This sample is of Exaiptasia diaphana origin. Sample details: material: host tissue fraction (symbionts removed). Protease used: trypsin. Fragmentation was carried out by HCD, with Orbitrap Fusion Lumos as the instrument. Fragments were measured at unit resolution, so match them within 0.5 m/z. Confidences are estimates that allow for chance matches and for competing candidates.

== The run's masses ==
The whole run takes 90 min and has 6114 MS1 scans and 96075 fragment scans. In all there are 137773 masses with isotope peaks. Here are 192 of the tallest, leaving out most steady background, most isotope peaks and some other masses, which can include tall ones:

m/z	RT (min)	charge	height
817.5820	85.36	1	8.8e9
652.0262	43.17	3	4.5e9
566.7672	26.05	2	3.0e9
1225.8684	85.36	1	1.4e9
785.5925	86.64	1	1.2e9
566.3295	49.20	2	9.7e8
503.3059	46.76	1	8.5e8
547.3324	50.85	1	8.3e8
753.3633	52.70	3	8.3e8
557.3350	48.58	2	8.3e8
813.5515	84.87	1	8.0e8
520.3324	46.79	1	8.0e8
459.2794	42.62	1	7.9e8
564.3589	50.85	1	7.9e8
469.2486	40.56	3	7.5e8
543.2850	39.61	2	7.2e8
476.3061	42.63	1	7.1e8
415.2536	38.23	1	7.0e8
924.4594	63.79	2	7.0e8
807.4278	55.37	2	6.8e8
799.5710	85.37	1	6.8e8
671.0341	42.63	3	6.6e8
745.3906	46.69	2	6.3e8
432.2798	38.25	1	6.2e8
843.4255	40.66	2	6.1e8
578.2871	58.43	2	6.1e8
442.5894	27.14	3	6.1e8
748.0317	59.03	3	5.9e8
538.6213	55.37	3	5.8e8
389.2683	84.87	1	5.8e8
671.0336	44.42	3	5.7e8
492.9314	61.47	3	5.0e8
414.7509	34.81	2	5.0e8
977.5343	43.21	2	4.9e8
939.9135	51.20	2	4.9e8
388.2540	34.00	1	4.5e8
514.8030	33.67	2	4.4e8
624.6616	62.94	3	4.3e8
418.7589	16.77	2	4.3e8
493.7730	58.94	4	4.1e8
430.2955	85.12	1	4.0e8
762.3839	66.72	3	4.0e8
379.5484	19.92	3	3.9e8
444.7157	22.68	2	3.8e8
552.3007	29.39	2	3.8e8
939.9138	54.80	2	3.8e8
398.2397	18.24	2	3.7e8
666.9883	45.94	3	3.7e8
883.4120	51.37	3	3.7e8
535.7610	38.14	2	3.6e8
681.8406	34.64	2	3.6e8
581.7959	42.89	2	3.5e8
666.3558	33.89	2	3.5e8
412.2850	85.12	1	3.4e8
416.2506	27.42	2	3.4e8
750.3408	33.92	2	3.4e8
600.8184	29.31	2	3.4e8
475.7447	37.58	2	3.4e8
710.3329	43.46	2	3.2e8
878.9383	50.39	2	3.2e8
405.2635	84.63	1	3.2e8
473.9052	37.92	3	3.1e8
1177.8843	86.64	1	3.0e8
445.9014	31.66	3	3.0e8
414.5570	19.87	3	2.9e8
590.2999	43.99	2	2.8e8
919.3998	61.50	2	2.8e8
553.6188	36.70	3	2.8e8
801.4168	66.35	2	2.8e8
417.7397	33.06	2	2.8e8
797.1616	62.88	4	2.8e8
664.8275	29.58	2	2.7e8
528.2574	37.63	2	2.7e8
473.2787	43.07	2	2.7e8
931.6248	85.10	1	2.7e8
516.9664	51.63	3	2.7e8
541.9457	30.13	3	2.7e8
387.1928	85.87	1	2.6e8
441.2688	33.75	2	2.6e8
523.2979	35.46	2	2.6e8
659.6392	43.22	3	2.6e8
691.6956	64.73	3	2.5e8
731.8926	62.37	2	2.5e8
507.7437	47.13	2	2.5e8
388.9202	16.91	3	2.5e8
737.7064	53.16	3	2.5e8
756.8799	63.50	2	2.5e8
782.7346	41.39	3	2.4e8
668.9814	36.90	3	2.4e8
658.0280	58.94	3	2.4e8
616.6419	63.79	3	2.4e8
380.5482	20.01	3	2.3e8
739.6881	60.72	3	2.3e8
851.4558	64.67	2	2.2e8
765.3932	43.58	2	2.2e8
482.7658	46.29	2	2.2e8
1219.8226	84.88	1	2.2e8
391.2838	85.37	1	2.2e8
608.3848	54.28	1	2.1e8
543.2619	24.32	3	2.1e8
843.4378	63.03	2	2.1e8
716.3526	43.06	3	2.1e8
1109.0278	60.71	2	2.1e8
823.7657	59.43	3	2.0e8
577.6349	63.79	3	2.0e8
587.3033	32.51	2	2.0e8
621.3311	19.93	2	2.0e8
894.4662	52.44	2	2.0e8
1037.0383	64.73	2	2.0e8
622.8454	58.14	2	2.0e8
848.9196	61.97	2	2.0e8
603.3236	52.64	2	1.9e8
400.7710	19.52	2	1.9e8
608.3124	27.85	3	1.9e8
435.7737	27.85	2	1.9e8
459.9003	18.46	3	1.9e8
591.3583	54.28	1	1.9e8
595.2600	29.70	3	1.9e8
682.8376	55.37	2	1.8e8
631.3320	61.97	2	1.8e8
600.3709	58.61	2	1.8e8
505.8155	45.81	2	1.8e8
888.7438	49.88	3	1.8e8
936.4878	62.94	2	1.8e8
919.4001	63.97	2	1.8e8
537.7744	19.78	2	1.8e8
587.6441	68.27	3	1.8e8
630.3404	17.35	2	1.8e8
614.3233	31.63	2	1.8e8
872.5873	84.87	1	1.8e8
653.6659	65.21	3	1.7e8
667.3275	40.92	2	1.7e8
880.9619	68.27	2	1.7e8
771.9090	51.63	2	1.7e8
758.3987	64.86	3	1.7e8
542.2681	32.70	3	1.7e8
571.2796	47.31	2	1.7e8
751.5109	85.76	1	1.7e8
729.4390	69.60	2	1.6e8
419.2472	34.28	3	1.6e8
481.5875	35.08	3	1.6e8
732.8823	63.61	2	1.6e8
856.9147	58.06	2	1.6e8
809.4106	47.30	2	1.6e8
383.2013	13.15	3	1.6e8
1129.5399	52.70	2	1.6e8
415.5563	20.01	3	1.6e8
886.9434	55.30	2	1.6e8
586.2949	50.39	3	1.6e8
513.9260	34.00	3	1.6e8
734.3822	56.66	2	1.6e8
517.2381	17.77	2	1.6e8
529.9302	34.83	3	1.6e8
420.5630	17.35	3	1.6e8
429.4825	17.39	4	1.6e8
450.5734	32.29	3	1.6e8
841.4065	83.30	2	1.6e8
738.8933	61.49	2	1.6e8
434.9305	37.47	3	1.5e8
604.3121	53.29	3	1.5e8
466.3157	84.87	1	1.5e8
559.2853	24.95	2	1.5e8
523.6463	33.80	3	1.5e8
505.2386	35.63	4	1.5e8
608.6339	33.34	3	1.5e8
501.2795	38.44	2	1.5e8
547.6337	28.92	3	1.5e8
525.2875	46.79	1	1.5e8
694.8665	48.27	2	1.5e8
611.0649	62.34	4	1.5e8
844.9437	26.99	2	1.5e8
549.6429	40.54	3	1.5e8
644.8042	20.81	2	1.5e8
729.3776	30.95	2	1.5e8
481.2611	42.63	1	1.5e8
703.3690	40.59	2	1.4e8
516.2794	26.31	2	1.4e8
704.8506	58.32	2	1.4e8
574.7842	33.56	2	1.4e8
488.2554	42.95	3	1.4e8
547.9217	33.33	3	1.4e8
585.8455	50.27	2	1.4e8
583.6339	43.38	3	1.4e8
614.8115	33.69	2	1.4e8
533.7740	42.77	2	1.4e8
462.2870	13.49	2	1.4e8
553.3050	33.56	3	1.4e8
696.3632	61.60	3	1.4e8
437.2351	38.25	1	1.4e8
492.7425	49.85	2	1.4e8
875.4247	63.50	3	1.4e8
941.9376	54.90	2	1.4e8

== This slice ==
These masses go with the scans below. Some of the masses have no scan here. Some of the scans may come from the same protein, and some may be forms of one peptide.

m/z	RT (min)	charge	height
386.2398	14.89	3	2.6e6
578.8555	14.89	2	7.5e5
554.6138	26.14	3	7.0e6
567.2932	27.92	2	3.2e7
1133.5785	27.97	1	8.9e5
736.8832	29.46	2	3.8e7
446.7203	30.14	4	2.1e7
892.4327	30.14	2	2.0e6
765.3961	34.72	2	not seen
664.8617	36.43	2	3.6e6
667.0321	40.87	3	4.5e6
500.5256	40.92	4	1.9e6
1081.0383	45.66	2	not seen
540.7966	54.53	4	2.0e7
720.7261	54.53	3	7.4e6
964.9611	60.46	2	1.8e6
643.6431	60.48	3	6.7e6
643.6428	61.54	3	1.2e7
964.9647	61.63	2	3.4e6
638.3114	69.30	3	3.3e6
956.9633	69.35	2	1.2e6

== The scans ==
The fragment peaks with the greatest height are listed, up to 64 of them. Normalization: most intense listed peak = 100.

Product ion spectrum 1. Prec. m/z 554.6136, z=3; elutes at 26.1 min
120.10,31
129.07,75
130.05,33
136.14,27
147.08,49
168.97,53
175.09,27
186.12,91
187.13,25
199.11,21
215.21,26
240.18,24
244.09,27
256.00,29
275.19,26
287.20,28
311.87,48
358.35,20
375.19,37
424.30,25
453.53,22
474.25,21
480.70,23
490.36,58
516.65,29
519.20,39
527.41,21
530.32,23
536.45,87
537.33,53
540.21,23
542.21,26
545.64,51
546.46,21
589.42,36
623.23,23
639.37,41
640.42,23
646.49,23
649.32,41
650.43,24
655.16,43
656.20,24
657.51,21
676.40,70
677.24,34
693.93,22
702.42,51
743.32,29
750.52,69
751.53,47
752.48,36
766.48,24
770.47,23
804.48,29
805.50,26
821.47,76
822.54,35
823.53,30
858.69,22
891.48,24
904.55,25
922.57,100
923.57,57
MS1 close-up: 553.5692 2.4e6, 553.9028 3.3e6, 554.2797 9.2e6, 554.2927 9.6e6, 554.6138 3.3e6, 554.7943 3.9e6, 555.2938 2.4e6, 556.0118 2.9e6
Best hit: EQNRELSQSVDSLR at M+1
Match confidence: secure
Fragment matches: 175.09 y1; 240.18 b2-H2O; 358.35 y3-NH3; 375.19 y3; 490.36 y4; 589.42 y5; 639.37 b5-H2O; 640.42 b5-H2O iso1; 657.51 b5; 676.40 y6; 677.24 y6 iso1; 702.42 y12^2+; 766.48 y13^2+; 770.47 b6; 804.48 y7; 891.48 y8

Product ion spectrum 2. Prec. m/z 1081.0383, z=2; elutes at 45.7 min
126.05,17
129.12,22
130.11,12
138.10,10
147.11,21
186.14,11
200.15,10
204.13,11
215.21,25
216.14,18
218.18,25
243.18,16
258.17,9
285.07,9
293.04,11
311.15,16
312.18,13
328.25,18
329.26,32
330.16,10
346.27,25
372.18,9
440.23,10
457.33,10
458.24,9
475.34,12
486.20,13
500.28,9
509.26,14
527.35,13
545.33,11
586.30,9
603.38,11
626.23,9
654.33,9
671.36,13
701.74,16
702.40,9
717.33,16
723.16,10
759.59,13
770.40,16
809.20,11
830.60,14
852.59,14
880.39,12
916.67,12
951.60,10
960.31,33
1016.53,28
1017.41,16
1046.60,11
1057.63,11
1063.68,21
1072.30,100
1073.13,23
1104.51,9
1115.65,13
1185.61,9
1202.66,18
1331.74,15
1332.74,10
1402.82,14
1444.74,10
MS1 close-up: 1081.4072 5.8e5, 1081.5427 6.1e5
Best hit: ELSQSVDSLRSELNQEQAK
Match confidence: secure
Fragment matches: 129.12 y1-H2O; 147.11 y1; 200.15 y2-H2O; 215.21 a2; 218.18 y2; 243.18 b2; 328.25 y3-H2O; 329.26 y3-NH3; 346.27 y3; 440.23 b4-H2O; 457.33 y4-H2O; 475.34 y4; 527.35 b5-H2O; 545.33 b5; 586.30 y5-NH3; 603.38 y5; 717.33 y6; 759.59 y13^2+ or b7; 809.20 y14^2+; 830.60 y7; 852.59 y15^2+; 916.67 y16^2+; 960.31 y17^2+; 1016.53 y18^2+; 1046.60 y9; 1072.30 precursor-H2O^2+; 1115.65 b10; 1185.61 b11-NH3 or y10-NH3; 1202.66 y10 or b11; 1331.74 b12; 1332.74 b12 iso1; 1402.82 y12; 1444.74 b13

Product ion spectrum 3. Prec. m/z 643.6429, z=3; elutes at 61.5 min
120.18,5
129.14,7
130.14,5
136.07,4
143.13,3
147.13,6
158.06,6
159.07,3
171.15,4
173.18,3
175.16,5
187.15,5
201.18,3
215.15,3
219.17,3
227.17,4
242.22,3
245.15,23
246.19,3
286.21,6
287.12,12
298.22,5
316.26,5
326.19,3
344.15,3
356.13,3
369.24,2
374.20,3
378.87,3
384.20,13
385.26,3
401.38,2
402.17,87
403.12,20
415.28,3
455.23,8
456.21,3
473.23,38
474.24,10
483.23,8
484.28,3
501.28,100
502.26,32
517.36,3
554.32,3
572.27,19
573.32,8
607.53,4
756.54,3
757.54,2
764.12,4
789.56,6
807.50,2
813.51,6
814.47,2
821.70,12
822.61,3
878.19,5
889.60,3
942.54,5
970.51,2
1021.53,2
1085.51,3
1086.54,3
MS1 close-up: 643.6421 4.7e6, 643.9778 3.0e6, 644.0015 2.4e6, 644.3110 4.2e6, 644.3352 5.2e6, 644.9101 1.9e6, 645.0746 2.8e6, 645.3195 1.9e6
Best hit: SSIDEALKDYEDLM[Oxidation]GVK
Match confidence: probable
Fragment matches: 129.14 y1-H2O; 136.07 imm(Y); 175.16 b2; 286.21 y3-NH3; 607.53 y10^2+; 764.12 y13^2+; 807.50 y7; 821.70 y14^2+; 970.51 y8; 1085.51 y9; 1086.54 y9 iso1

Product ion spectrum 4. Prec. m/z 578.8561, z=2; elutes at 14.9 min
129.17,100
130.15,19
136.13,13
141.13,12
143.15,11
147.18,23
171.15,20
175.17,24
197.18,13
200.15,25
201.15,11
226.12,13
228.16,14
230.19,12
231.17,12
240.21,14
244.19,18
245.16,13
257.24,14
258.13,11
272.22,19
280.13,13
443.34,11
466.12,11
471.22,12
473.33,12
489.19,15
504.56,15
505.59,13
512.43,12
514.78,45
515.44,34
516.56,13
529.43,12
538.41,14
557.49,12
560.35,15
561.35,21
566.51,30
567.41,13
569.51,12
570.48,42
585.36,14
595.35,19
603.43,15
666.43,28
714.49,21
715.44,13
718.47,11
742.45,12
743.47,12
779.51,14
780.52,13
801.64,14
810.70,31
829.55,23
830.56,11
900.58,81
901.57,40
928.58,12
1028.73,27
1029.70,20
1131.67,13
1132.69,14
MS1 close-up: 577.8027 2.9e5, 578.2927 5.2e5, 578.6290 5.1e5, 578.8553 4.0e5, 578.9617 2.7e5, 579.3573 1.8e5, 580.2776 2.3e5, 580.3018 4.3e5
Best hit: KKADEAIIIR
Match confidence: secure
Fragment matches: 175.17 y1; 240.21 b2-NH3; 257.24 b2; 443.34 b4; 514.78 y9^2+; 585.36 y5; 714.49 y6; 829.55 y7; 830.56 y7 iso1; 900.58 y8; 901.57 y8 iso1; 1028.73 y9; 1029.70 y9 iso1

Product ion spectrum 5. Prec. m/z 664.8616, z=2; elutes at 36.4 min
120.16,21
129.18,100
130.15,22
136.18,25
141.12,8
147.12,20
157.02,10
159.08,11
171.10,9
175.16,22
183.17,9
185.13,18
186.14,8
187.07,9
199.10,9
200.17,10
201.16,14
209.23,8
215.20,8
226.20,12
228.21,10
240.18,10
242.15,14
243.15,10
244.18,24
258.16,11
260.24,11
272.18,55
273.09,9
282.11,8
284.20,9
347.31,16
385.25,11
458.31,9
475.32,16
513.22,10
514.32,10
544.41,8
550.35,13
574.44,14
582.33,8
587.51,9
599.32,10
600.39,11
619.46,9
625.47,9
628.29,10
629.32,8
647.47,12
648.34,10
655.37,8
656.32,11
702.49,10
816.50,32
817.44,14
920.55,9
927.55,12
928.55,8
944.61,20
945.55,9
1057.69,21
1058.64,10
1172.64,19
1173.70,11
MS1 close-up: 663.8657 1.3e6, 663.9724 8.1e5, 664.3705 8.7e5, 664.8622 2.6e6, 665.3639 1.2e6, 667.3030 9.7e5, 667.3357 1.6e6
Best hit: [Carbamidomethyl]-VDLQNQVQSLK
Match confidence: probable
Fragment matches: 129.18 a1; 147.12 y1; 157.02 b1; 242.15 y2-H2O; 244.18 a2; 260.24 y2; 272.18 b2; 347.31 y3; 385.25 b3; 458.31 y4-NH3; 475.32 y4; 513.22 b4; 574.44 y5; 599.32 a5; 655.37 precursor-H2O^2+; 702.49 y6; 816.50 y7; 817.44 y7 iso1; 927.55 y8-NH3; 928.55 y8-NH3 iso1; 944.61 y8; 945.55 y8 iso1; 1057.69 y9; 1058.64 y9 iso1; 1172.64 y10; 1173.70 y10 iso1

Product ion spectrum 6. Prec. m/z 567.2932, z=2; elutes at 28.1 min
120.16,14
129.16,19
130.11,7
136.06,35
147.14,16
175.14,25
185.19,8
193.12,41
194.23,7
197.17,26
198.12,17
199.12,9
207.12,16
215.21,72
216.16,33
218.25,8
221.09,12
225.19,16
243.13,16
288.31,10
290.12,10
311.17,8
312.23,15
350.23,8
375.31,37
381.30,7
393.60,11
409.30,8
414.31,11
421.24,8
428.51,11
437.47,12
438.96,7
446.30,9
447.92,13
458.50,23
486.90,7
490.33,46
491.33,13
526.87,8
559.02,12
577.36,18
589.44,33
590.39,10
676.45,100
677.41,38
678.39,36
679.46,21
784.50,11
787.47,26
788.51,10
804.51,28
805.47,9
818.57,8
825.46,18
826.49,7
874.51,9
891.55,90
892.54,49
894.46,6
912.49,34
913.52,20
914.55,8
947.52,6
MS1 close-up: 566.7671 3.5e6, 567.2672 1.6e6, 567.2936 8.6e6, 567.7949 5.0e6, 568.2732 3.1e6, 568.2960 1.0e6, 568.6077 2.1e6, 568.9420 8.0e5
Compared with scan 2, this peptide measures about 1027.49 Da lighter. The peaks in common include scan 2's b2. Shifted by that mass, divided by the ion's charge: scan 2's y12 to 375.31 (y3 here), y17^2+ to 446.30 (y8^2+ here).
Best hit: ELSQSVDSLR
Match confidence: secure
Fragment matches: 175.14 y1; 215.21 a2; 225.19 b2-H2O; 243.13 b2; 288.31 y2; 312.23 b3-H2O; 375.31 y3; 446.30 y8^2+; 490.33 y4; 491.33 y4 iso1; 589.44 y5; 590.39 y5 iso1; 676.45 y6; 677.41 y6 iso1; 787.47 y7-NH3; 788.51 y7-NH3 iso1; 804.51 y7; 805.47 y7 iso1; 874.51 y8-NH3; 891.55 y8; 892.54 y8 iso1

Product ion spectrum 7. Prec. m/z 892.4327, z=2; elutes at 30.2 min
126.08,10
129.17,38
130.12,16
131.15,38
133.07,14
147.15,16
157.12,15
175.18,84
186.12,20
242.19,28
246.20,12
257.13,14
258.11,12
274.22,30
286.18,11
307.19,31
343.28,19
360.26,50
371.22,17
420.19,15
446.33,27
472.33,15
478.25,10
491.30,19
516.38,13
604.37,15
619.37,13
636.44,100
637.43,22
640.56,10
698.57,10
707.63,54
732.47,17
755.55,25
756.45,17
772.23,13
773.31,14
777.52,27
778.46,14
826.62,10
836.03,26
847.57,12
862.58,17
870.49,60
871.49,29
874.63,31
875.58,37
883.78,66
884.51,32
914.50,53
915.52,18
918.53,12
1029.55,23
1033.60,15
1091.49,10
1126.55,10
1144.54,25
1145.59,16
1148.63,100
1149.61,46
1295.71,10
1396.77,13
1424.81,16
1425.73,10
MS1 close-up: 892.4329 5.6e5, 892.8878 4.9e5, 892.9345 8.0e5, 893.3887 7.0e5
Best hit: LQELRDDYDFEGKR
Match confidence: secure
Fragment matches: 157.12 y1-H2O; 175.18 y1; 242.19 b2; 286.18 y2-NH3; 343.28 a3 or y3-NH3; 360.26 y3; 371.22 b3; 472.33 y4-NH3; 619.37 y5-NH3; 636.44 y5; 637.43 y5 iso1; 640.56 b5; 698.57 y11-H2O^2+; 707.63 y11^2+; 755.55 b6; 836.03 y13^2+; 870.49 b7; 871.49 b7 iso1; 883.78 precursor-H2O^2+; 914.50 y7; 915.52 y7 iso1; 1029.55 y8; 1033.60 b8; 1126.55 y9-H2O; 1144.54 y9; 1145.59 y9 iso1; 1148.63 b9; 1149.61 b9 iso1; 1295.71 b10; 1396.77 y11-NH3 or a11; 1424.81 b11; 1425.73 b11 iso1

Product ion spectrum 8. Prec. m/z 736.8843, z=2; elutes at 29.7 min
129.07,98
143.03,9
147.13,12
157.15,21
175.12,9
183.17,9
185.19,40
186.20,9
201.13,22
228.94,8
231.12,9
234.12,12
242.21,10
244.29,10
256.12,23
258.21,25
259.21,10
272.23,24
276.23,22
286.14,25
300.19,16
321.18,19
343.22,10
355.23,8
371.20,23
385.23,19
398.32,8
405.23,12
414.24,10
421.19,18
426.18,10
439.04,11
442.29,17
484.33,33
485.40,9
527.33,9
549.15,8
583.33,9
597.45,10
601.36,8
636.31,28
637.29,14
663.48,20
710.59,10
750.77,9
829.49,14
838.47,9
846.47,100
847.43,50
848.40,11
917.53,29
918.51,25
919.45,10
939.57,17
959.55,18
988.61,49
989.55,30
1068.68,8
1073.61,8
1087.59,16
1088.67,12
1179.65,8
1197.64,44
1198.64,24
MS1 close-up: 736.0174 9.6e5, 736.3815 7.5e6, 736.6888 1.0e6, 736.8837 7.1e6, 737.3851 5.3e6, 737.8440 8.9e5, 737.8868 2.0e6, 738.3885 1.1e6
Best hit: FKEETQLLYSSK
Match confidence: secure
Fragment matches: 129.07 y1-H2O; 147.13 y1; 234.12 y2; 258.21 b2-H2O; 276.23 b2; 321.18 y3; 405.23 b3; 484.33 y4; 485.40 y4 iso1; 597.45 y5; 663.48 y11^2+; 838.47 y7; 939.57 y8; 1068.68 y9; 1179.65 y10-H2O; 1197.64 y10; 1198.64 y10 iso1

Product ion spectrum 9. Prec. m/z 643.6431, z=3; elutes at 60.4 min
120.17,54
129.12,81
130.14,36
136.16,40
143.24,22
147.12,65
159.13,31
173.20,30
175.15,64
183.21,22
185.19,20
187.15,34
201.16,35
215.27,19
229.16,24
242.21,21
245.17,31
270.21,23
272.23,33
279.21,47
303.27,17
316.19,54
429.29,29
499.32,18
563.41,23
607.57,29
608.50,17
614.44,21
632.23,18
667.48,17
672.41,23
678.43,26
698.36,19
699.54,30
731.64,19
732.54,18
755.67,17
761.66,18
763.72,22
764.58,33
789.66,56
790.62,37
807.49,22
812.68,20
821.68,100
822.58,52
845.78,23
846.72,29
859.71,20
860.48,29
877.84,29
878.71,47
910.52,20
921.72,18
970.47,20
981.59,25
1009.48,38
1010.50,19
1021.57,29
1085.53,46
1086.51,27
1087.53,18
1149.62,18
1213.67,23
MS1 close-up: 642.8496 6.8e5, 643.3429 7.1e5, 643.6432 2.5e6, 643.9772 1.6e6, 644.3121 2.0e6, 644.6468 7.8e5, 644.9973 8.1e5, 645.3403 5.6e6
The same precursor as scan 3. Shared peaks include that scan's b2, y7, y8, y9, y10^2+, y13^2+ and y14^2+.
Best hit: SSIDEALKDYEDLM[Oxidation]GVK
Match confidence: secure
Fragment matches: 129.12 y1-H2O; 136.16 imm(Y); 147.12 y1; 175.15 b2; 229.16 y2-NH3; 270.21 b3-H2O; 303.27 y3; 563.41 y5; 607.57 y10^2+; 678.43 y6; 698.36 b7-H2O; 699.54 y12^2+; 763.72 y13^2+; 807.49 y7; 821.68 y14^2+; 877.84 y15^2+; 921.72 y16^2+; 970.47 y8; 1085.53 y9; 1086.51 y9 iso1; 1213.67 y10

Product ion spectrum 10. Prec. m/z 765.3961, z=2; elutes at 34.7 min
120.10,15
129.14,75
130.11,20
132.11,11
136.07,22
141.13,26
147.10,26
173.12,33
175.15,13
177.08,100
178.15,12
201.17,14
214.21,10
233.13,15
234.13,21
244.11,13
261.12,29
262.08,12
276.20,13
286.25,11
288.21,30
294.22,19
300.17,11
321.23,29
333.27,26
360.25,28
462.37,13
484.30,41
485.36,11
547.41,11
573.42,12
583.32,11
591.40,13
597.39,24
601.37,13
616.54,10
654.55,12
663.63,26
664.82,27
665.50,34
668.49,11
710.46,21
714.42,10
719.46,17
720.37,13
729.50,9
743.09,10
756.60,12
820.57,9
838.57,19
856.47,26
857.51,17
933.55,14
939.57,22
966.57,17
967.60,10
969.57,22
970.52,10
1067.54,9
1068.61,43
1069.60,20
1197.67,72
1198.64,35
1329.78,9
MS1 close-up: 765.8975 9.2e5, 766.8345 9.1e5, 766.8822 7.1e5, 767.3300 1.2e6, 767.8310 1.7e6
Against scan 8, the neutral mass is about 57.02 Da heavier. Shared peaks include that scan's y3, y4, y5, y7, y8, y9, y10 and y11^2+. Moved by the same mass: scan 8's b2 to 333.27, b3 to 462.37.
Best hit: [Carbamidomethyl]-FKEETQLLYSSK
Match confidence: probable
Fragment matches: 120.10 imm(F); 129.14 y1-H2O; 136.07 imm(Y); 147.10 y1; 177.08 a1; 234.13 y2; 321.23 y3; 333.27 b2; 462.37 b3; 484.30 y4; 485.36 y4 iso1; 591.40 b4; 597.39 y5; 663.63 y11^2+; 710.46 y6; 756.60 precursor-H2O^2+; 820.57 b6 or y7-H2O; 838.57 y7; 933.55 b7; 939.57 y8; 1068.61 y9; 1069.60 y9 iso1; 1197.67 y10; 1198.64 y10 iso1

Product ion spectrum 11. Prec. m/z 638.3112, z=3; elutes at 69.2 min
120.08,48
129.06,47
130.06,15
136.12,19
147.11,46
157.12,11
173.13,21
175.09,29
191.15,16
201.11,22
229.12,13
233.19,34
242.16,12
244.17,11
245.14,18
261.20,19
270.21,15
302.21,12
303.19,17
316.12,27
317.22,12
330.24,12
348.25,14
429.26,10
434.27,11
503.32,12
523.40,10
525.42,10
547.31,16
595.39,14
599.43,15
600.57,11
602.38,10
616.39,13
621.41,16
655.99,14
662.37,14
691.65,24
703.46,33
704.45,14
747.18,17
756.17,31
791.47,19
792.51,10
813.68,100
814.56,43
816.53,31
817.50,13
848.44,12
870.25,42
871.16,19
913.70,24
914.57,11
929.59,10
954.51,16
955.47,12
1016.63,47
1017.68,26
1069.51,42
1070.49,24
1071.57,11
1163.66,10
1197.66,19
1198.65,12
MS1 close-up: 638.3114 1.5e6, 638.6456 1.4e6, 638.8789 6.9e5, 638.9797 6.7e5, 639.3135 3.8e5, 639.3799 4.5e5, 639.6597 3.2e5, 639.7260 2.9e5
Relative to scan 3, the neutral mass is about 16.00 Da lighter. Recurring here: scan 3's b2. Moved by the same mass, divided by the ion's charge: scan 3's y7 to 791.47, y8 to 954.51, y9 to 1069.51, y10^2+ to 599.43, y13^2+ to 756.17.
Best hit: SSIDEALKDYEDLMGVK
Match confidence: secure
Fragment matches: 129.06 y1-H2O; 136.12 imm(Y); 147.11 y1; 157.12 b2-H2O; 175.09 b2; 270.21 b3-H2O; 303.19 y3; 434.27 y4; 547.31 y5; 599.43 y10^2+; 655.99 y11^2+; 662.37 y6; 691.65 y12^2+; 756.17 y13^2+; 791.47 y7; 792.51 y7 iso1; 813.68 y14^2+; 870.25 y15^2+; 913.70 y16^2+; 954.51 y8; 955.47 y8 iso1; 1069.51 y9; 1070.49 y9 iso1; 1197.66 y10; 1198.65 y10 iso1

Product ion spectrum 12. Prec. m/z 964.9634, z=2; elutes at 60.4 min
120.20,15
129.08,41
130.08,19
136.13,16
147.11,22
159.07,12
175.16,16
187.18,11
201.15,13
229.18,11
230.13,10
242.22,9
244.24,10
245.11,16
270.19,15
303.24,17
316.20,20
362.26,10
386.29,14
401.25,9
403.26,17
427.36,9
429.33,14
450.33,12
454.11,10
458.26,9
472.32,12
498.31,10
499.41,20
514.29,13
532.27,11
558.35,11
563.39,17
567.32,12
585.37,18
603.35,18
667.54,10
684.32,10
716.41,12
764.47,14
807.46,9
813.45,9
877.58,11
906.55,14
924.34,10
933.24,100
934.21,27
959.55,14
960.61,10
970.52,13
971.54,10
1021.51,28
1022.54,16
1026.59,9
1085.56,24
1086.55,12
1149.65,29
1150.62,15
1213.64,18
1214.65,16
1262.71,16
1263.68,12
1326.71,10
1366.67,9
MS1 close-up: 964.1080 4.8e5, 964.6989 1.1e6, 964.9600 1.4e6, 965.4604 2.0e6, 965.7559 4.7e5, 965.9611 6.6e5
Same neutral mass as scan 9, at another charge and at about the same time. The peaks in common include that scan's b2, y3, y5, y7, y8, y9 and y10.
Best hit: SSIDEALKDYEDLM[Oxidation]GVK
Match confidence: secure
Fragment matches: 129.08 y1-H2O; 136.13 imm(Y); 147.11 a2 or y1; 175.16 b2; 229.18 y2-NH3; 270.19 b3-H2O; 303.24 y3; 403.26 b4; 450.33 y4; 514.29 b5-H2O; 532.27 b5; 563.39 y5; 585.37 b6-H2O; 603.35 b6; 716.41 b7; 807.46 y7; 959.55 b9; 960.61 b9 iso1; 970.52 y8; 971.54 y8 iso1; 1085.56 y9; 1086.55 y9 iso1; 1213.64 y10; 1214.65 y10 iso1; 1326.71 y11; 1366.67 b12

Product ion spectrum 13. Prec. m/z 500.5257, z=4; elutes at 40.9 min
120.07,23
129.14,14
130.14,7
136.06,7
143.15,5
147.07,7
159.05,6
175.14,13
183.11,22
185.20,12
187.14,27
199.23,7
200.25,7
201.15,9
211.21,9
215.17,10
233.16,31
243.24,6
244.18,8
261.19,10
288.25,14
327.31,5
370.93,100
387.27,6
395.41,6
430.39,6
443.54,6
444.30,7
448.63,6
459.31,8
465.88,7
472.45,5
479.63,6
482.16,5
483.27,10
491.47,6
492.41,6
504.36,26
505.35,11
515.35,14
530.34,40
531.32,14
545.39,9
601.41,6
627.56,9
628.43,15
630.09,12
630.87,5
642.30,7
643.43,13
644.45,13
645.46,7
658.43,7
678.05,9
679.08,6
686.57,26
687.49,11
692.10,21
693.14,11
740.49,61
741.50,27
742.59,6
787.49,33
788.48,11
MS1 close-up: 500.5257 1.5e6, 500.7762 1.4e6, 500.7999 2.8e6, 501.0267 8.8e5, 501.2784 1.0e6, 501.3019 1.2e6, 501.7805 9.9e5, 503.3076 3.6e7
Best hit: KADEAIIIRENEISELR
Match confidence: secure
Fragment matches: 175.14 y1; 288.25 y2; 444.30 b4; 504.36 y4; 505.35 y4 iso1; 515.35 b5; 627.56 b11^2+; 628.43 b6; 630.09 y10^2+; 686.57 y11^2+; 692.10 b12^2+

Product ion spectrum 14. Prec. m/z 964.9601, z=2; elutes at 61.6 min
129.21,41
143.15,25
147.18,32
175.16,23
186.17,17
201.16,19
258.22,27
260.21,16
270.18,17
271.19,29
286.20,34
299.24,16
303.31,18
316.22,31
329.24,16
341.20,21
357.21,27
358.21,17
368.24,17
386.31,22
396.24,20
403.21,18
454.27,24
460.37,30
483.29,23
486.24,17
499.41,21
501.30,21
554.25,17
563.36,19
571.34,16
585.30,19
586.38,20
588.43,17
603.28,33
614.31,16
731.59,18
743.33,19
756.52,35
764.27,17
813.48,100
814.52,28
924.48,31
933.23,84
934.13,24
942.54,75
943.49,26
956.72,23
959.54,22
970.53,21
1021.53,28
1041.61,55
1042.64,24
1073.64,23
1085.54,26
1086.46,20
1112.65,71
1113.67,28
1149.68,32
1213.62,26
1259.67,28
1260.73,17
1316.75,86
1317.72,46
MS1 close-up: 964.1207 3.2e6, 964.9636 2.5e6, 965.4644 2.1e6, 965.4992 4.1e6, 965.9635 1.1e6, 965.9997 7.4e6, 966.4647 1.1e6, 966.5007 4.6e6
The same neutral mass as scan 3, at another charge and at about the same time. Recurring here: that scan's b2, y8 and y9.
Best hit: SSIDEALKDYEDLM[Oxidation]GVK
Match confidence: secure
Fragment matches: 129.21 y1-H2O; 147.18 y1 or a2; 175.16 b2; 260.21 a3; 270.18 b3-H2O; 286.20 y3-NH3; 303.31 y3; 403.21 b4; 563.36 y5; 585.30 b6-H2O; 603.28 b6; 959.54 b9; 970.53 y8; 1085.54 y9; 1086.46 y9 iso1; 1213.62 y10

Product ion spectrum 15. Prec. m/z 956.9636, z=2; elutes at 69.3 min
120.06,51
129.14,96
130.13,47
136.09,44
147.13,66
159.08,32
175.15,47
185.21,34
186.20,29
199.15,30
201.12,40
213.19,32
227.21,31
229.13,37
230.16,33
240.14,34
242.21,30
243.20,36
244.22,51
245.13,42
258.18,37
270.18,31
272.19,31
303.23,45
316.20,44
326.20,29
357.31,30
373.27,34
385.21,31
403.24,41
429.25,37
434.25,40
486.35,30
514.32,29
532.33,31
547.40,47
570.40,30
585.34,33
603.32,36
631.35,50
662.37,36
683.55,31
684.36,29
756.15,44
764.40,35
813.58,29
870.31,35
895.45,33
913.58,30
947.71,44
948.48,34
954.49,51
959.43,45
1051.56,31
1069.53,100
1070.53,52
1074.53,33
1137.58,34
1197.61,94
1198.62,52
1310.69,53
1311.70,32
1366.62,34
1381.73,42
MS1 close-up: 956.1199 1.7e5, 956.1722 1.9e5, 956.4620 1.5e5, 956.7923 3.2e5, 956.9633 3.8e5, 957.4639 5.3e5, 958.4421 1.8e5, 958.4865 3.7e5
The same neutral mass as scan 11, at another charge and at about the same time. The peaks in common include that scan's y5, y6, y8, y9, y10, y13^2+, y14^2+ and y16^2+.
Best hit: SSIDEALKDYEDLMGVK
Match confidence: secure
Fragment matches: 129.14 y1-H2O; 136.09 imm(Y); 147.13 y1 or a2; 175.15 b2; 270.18 b3-H2O; 303.23 y3; 385.21 b4-H2O; 403.24 b4; 434.25 y4; 514.32 b5-H2O; 532.33 b5; 547.40 y5; 603.32 b6; 662.37 y6; 756.15 y13^2+; 813.58 y14^2+; 913.58 y16^2+; 947.71 precursor-H2O^2+; 954.49 y8; 959.43 b9; 1069.53 y9; 1070.53 y9 iso1; 1197.61 y10; 1198.62 y10 iso1; 1310.69 y11; 1311.70 y11 iso1; 1366.62 b12; 1381.73 y12

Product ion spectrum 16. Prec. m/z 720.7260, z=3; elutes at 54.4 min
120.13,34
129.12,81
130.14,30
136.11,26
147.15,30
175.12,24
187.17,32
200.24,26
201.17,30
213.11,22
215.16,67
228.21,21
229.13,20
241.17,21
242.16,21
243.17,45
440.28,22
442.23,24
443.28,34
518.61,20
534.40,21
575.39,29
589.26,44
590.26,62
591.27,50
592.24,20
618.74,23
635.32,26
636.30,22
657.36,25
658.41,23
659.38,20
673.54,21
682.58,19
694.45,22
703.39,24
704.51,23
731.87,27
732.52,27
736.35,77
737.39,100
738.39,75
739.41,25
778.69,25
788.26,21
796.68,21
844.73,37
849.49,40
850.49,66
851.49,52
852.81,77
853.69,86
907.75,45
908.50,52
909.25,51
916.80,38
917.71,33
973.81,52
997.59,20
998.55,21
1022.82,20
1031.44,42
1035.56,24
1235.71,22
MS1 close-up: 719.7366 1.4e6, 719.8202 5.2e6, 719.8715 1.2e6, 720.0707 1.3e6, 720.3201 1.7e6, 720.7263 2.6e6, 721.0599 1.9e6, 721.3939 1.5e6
Best hit: VDLQNQVQSLKEELNFKK
Match confidence: secure
Fragment matches: 120.13 imm(F); 129.12 y1-H2O; 147.15 y1; 187.17 a2; 215.16 b2; 673.54 y11-H2O^2+; 682.58 y11^2+; 731.87 y12^2+; 778.69 y6; 852.81 y14^2+; 916.80 y15^2+; 973.81 y16^2+; 998.55 b17-H2O^2+; 1031.44 y17^2+; 1035.56 y8; 1235.71 y10

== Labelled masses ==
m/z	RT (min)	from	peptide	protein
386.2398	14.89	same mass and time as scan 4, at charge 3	KKADEAIIIR	Lamin (A0A913XHC1)
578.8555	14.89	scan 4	KKADEAIIIR	Lamin (A0A913XHC1)
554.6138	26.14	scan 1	EQNRELSQSVDSLR at M+1	Lamin (A0A913XHC1)
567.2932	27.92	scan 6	ELSQSVDSLR	Lamin (A0A913XHC1)
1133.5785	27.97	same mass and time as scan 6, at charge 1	ELSQSVDSLR	Lamin (A0A913XHC1)
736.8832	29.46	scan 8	FKEETQLLYSSK	Lamin (A0A913XHC1)
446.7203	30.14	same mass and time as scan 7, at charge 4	LQELRDDYDFEGKR	Lamin (A0A913XHC1)
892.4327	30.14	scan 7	LQELRDDYDFEGKR	Lamin (A0A913XHC1)
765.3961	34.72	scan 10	[Carbamidomethyl]-FKEETQLLYSSK	Lamin (A0A913XHC1)
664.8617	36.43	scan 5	[Carbamidomethyl]-VDLQNQVQSLK	Lamin (A0A913XHC1)
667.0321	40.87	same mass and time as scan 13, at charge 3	KADEAIIIRENEISELR	Lamin (A0A913XHC1)
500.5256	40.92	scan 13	KADEAIIIRENEISELR	Lamin (A0A913XHC1)
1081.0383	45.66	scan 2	ELSQSVDSLRSELNQEQAK	Lamin (A0A913XHC1)
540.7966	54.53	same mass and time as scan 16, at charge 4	VDLQNQVQSLKEELNFKK	Lamin (A0A913XHC1)
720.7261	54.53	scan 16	VDLQNQVQSLKEELNFKK	Lamin (A0A913XHC1)
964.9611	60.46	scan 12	SSIDEALKDYEDLM[Oxidation]GVK	Lamin (A0A913XHC1)
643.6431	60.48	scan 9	SSIDEALKDYEDLM[Oxidation]GVK	Lamin (A0A913XHC1)
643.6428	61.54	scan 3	SSIDEALKDYEDLM[Oxidation]GVK	Lamin (A0A913XHC1)
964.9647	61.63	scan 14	SSIDEALKDYEDLM[Oxidation]GVK	Lamin (A0A913XHC1)
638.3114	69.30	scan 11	SSIDEALKDYEDLMGVK	Lamin (A0A913XHC1)
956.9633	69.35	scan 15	SSIDEALKDYEDLMGVK	Lamin (A0A913XHC1)

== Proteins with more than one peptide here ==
- Scans 1, 2, 3, 4, 5, 6, 7, 8, 9, 10, 11, 12, 13, 14, 15 and 16: 10 peptides of Lamin (A0A913XHC1). These scans cover residues 197-214, 254-279, 299-321 and 341-375 of its 574 residues.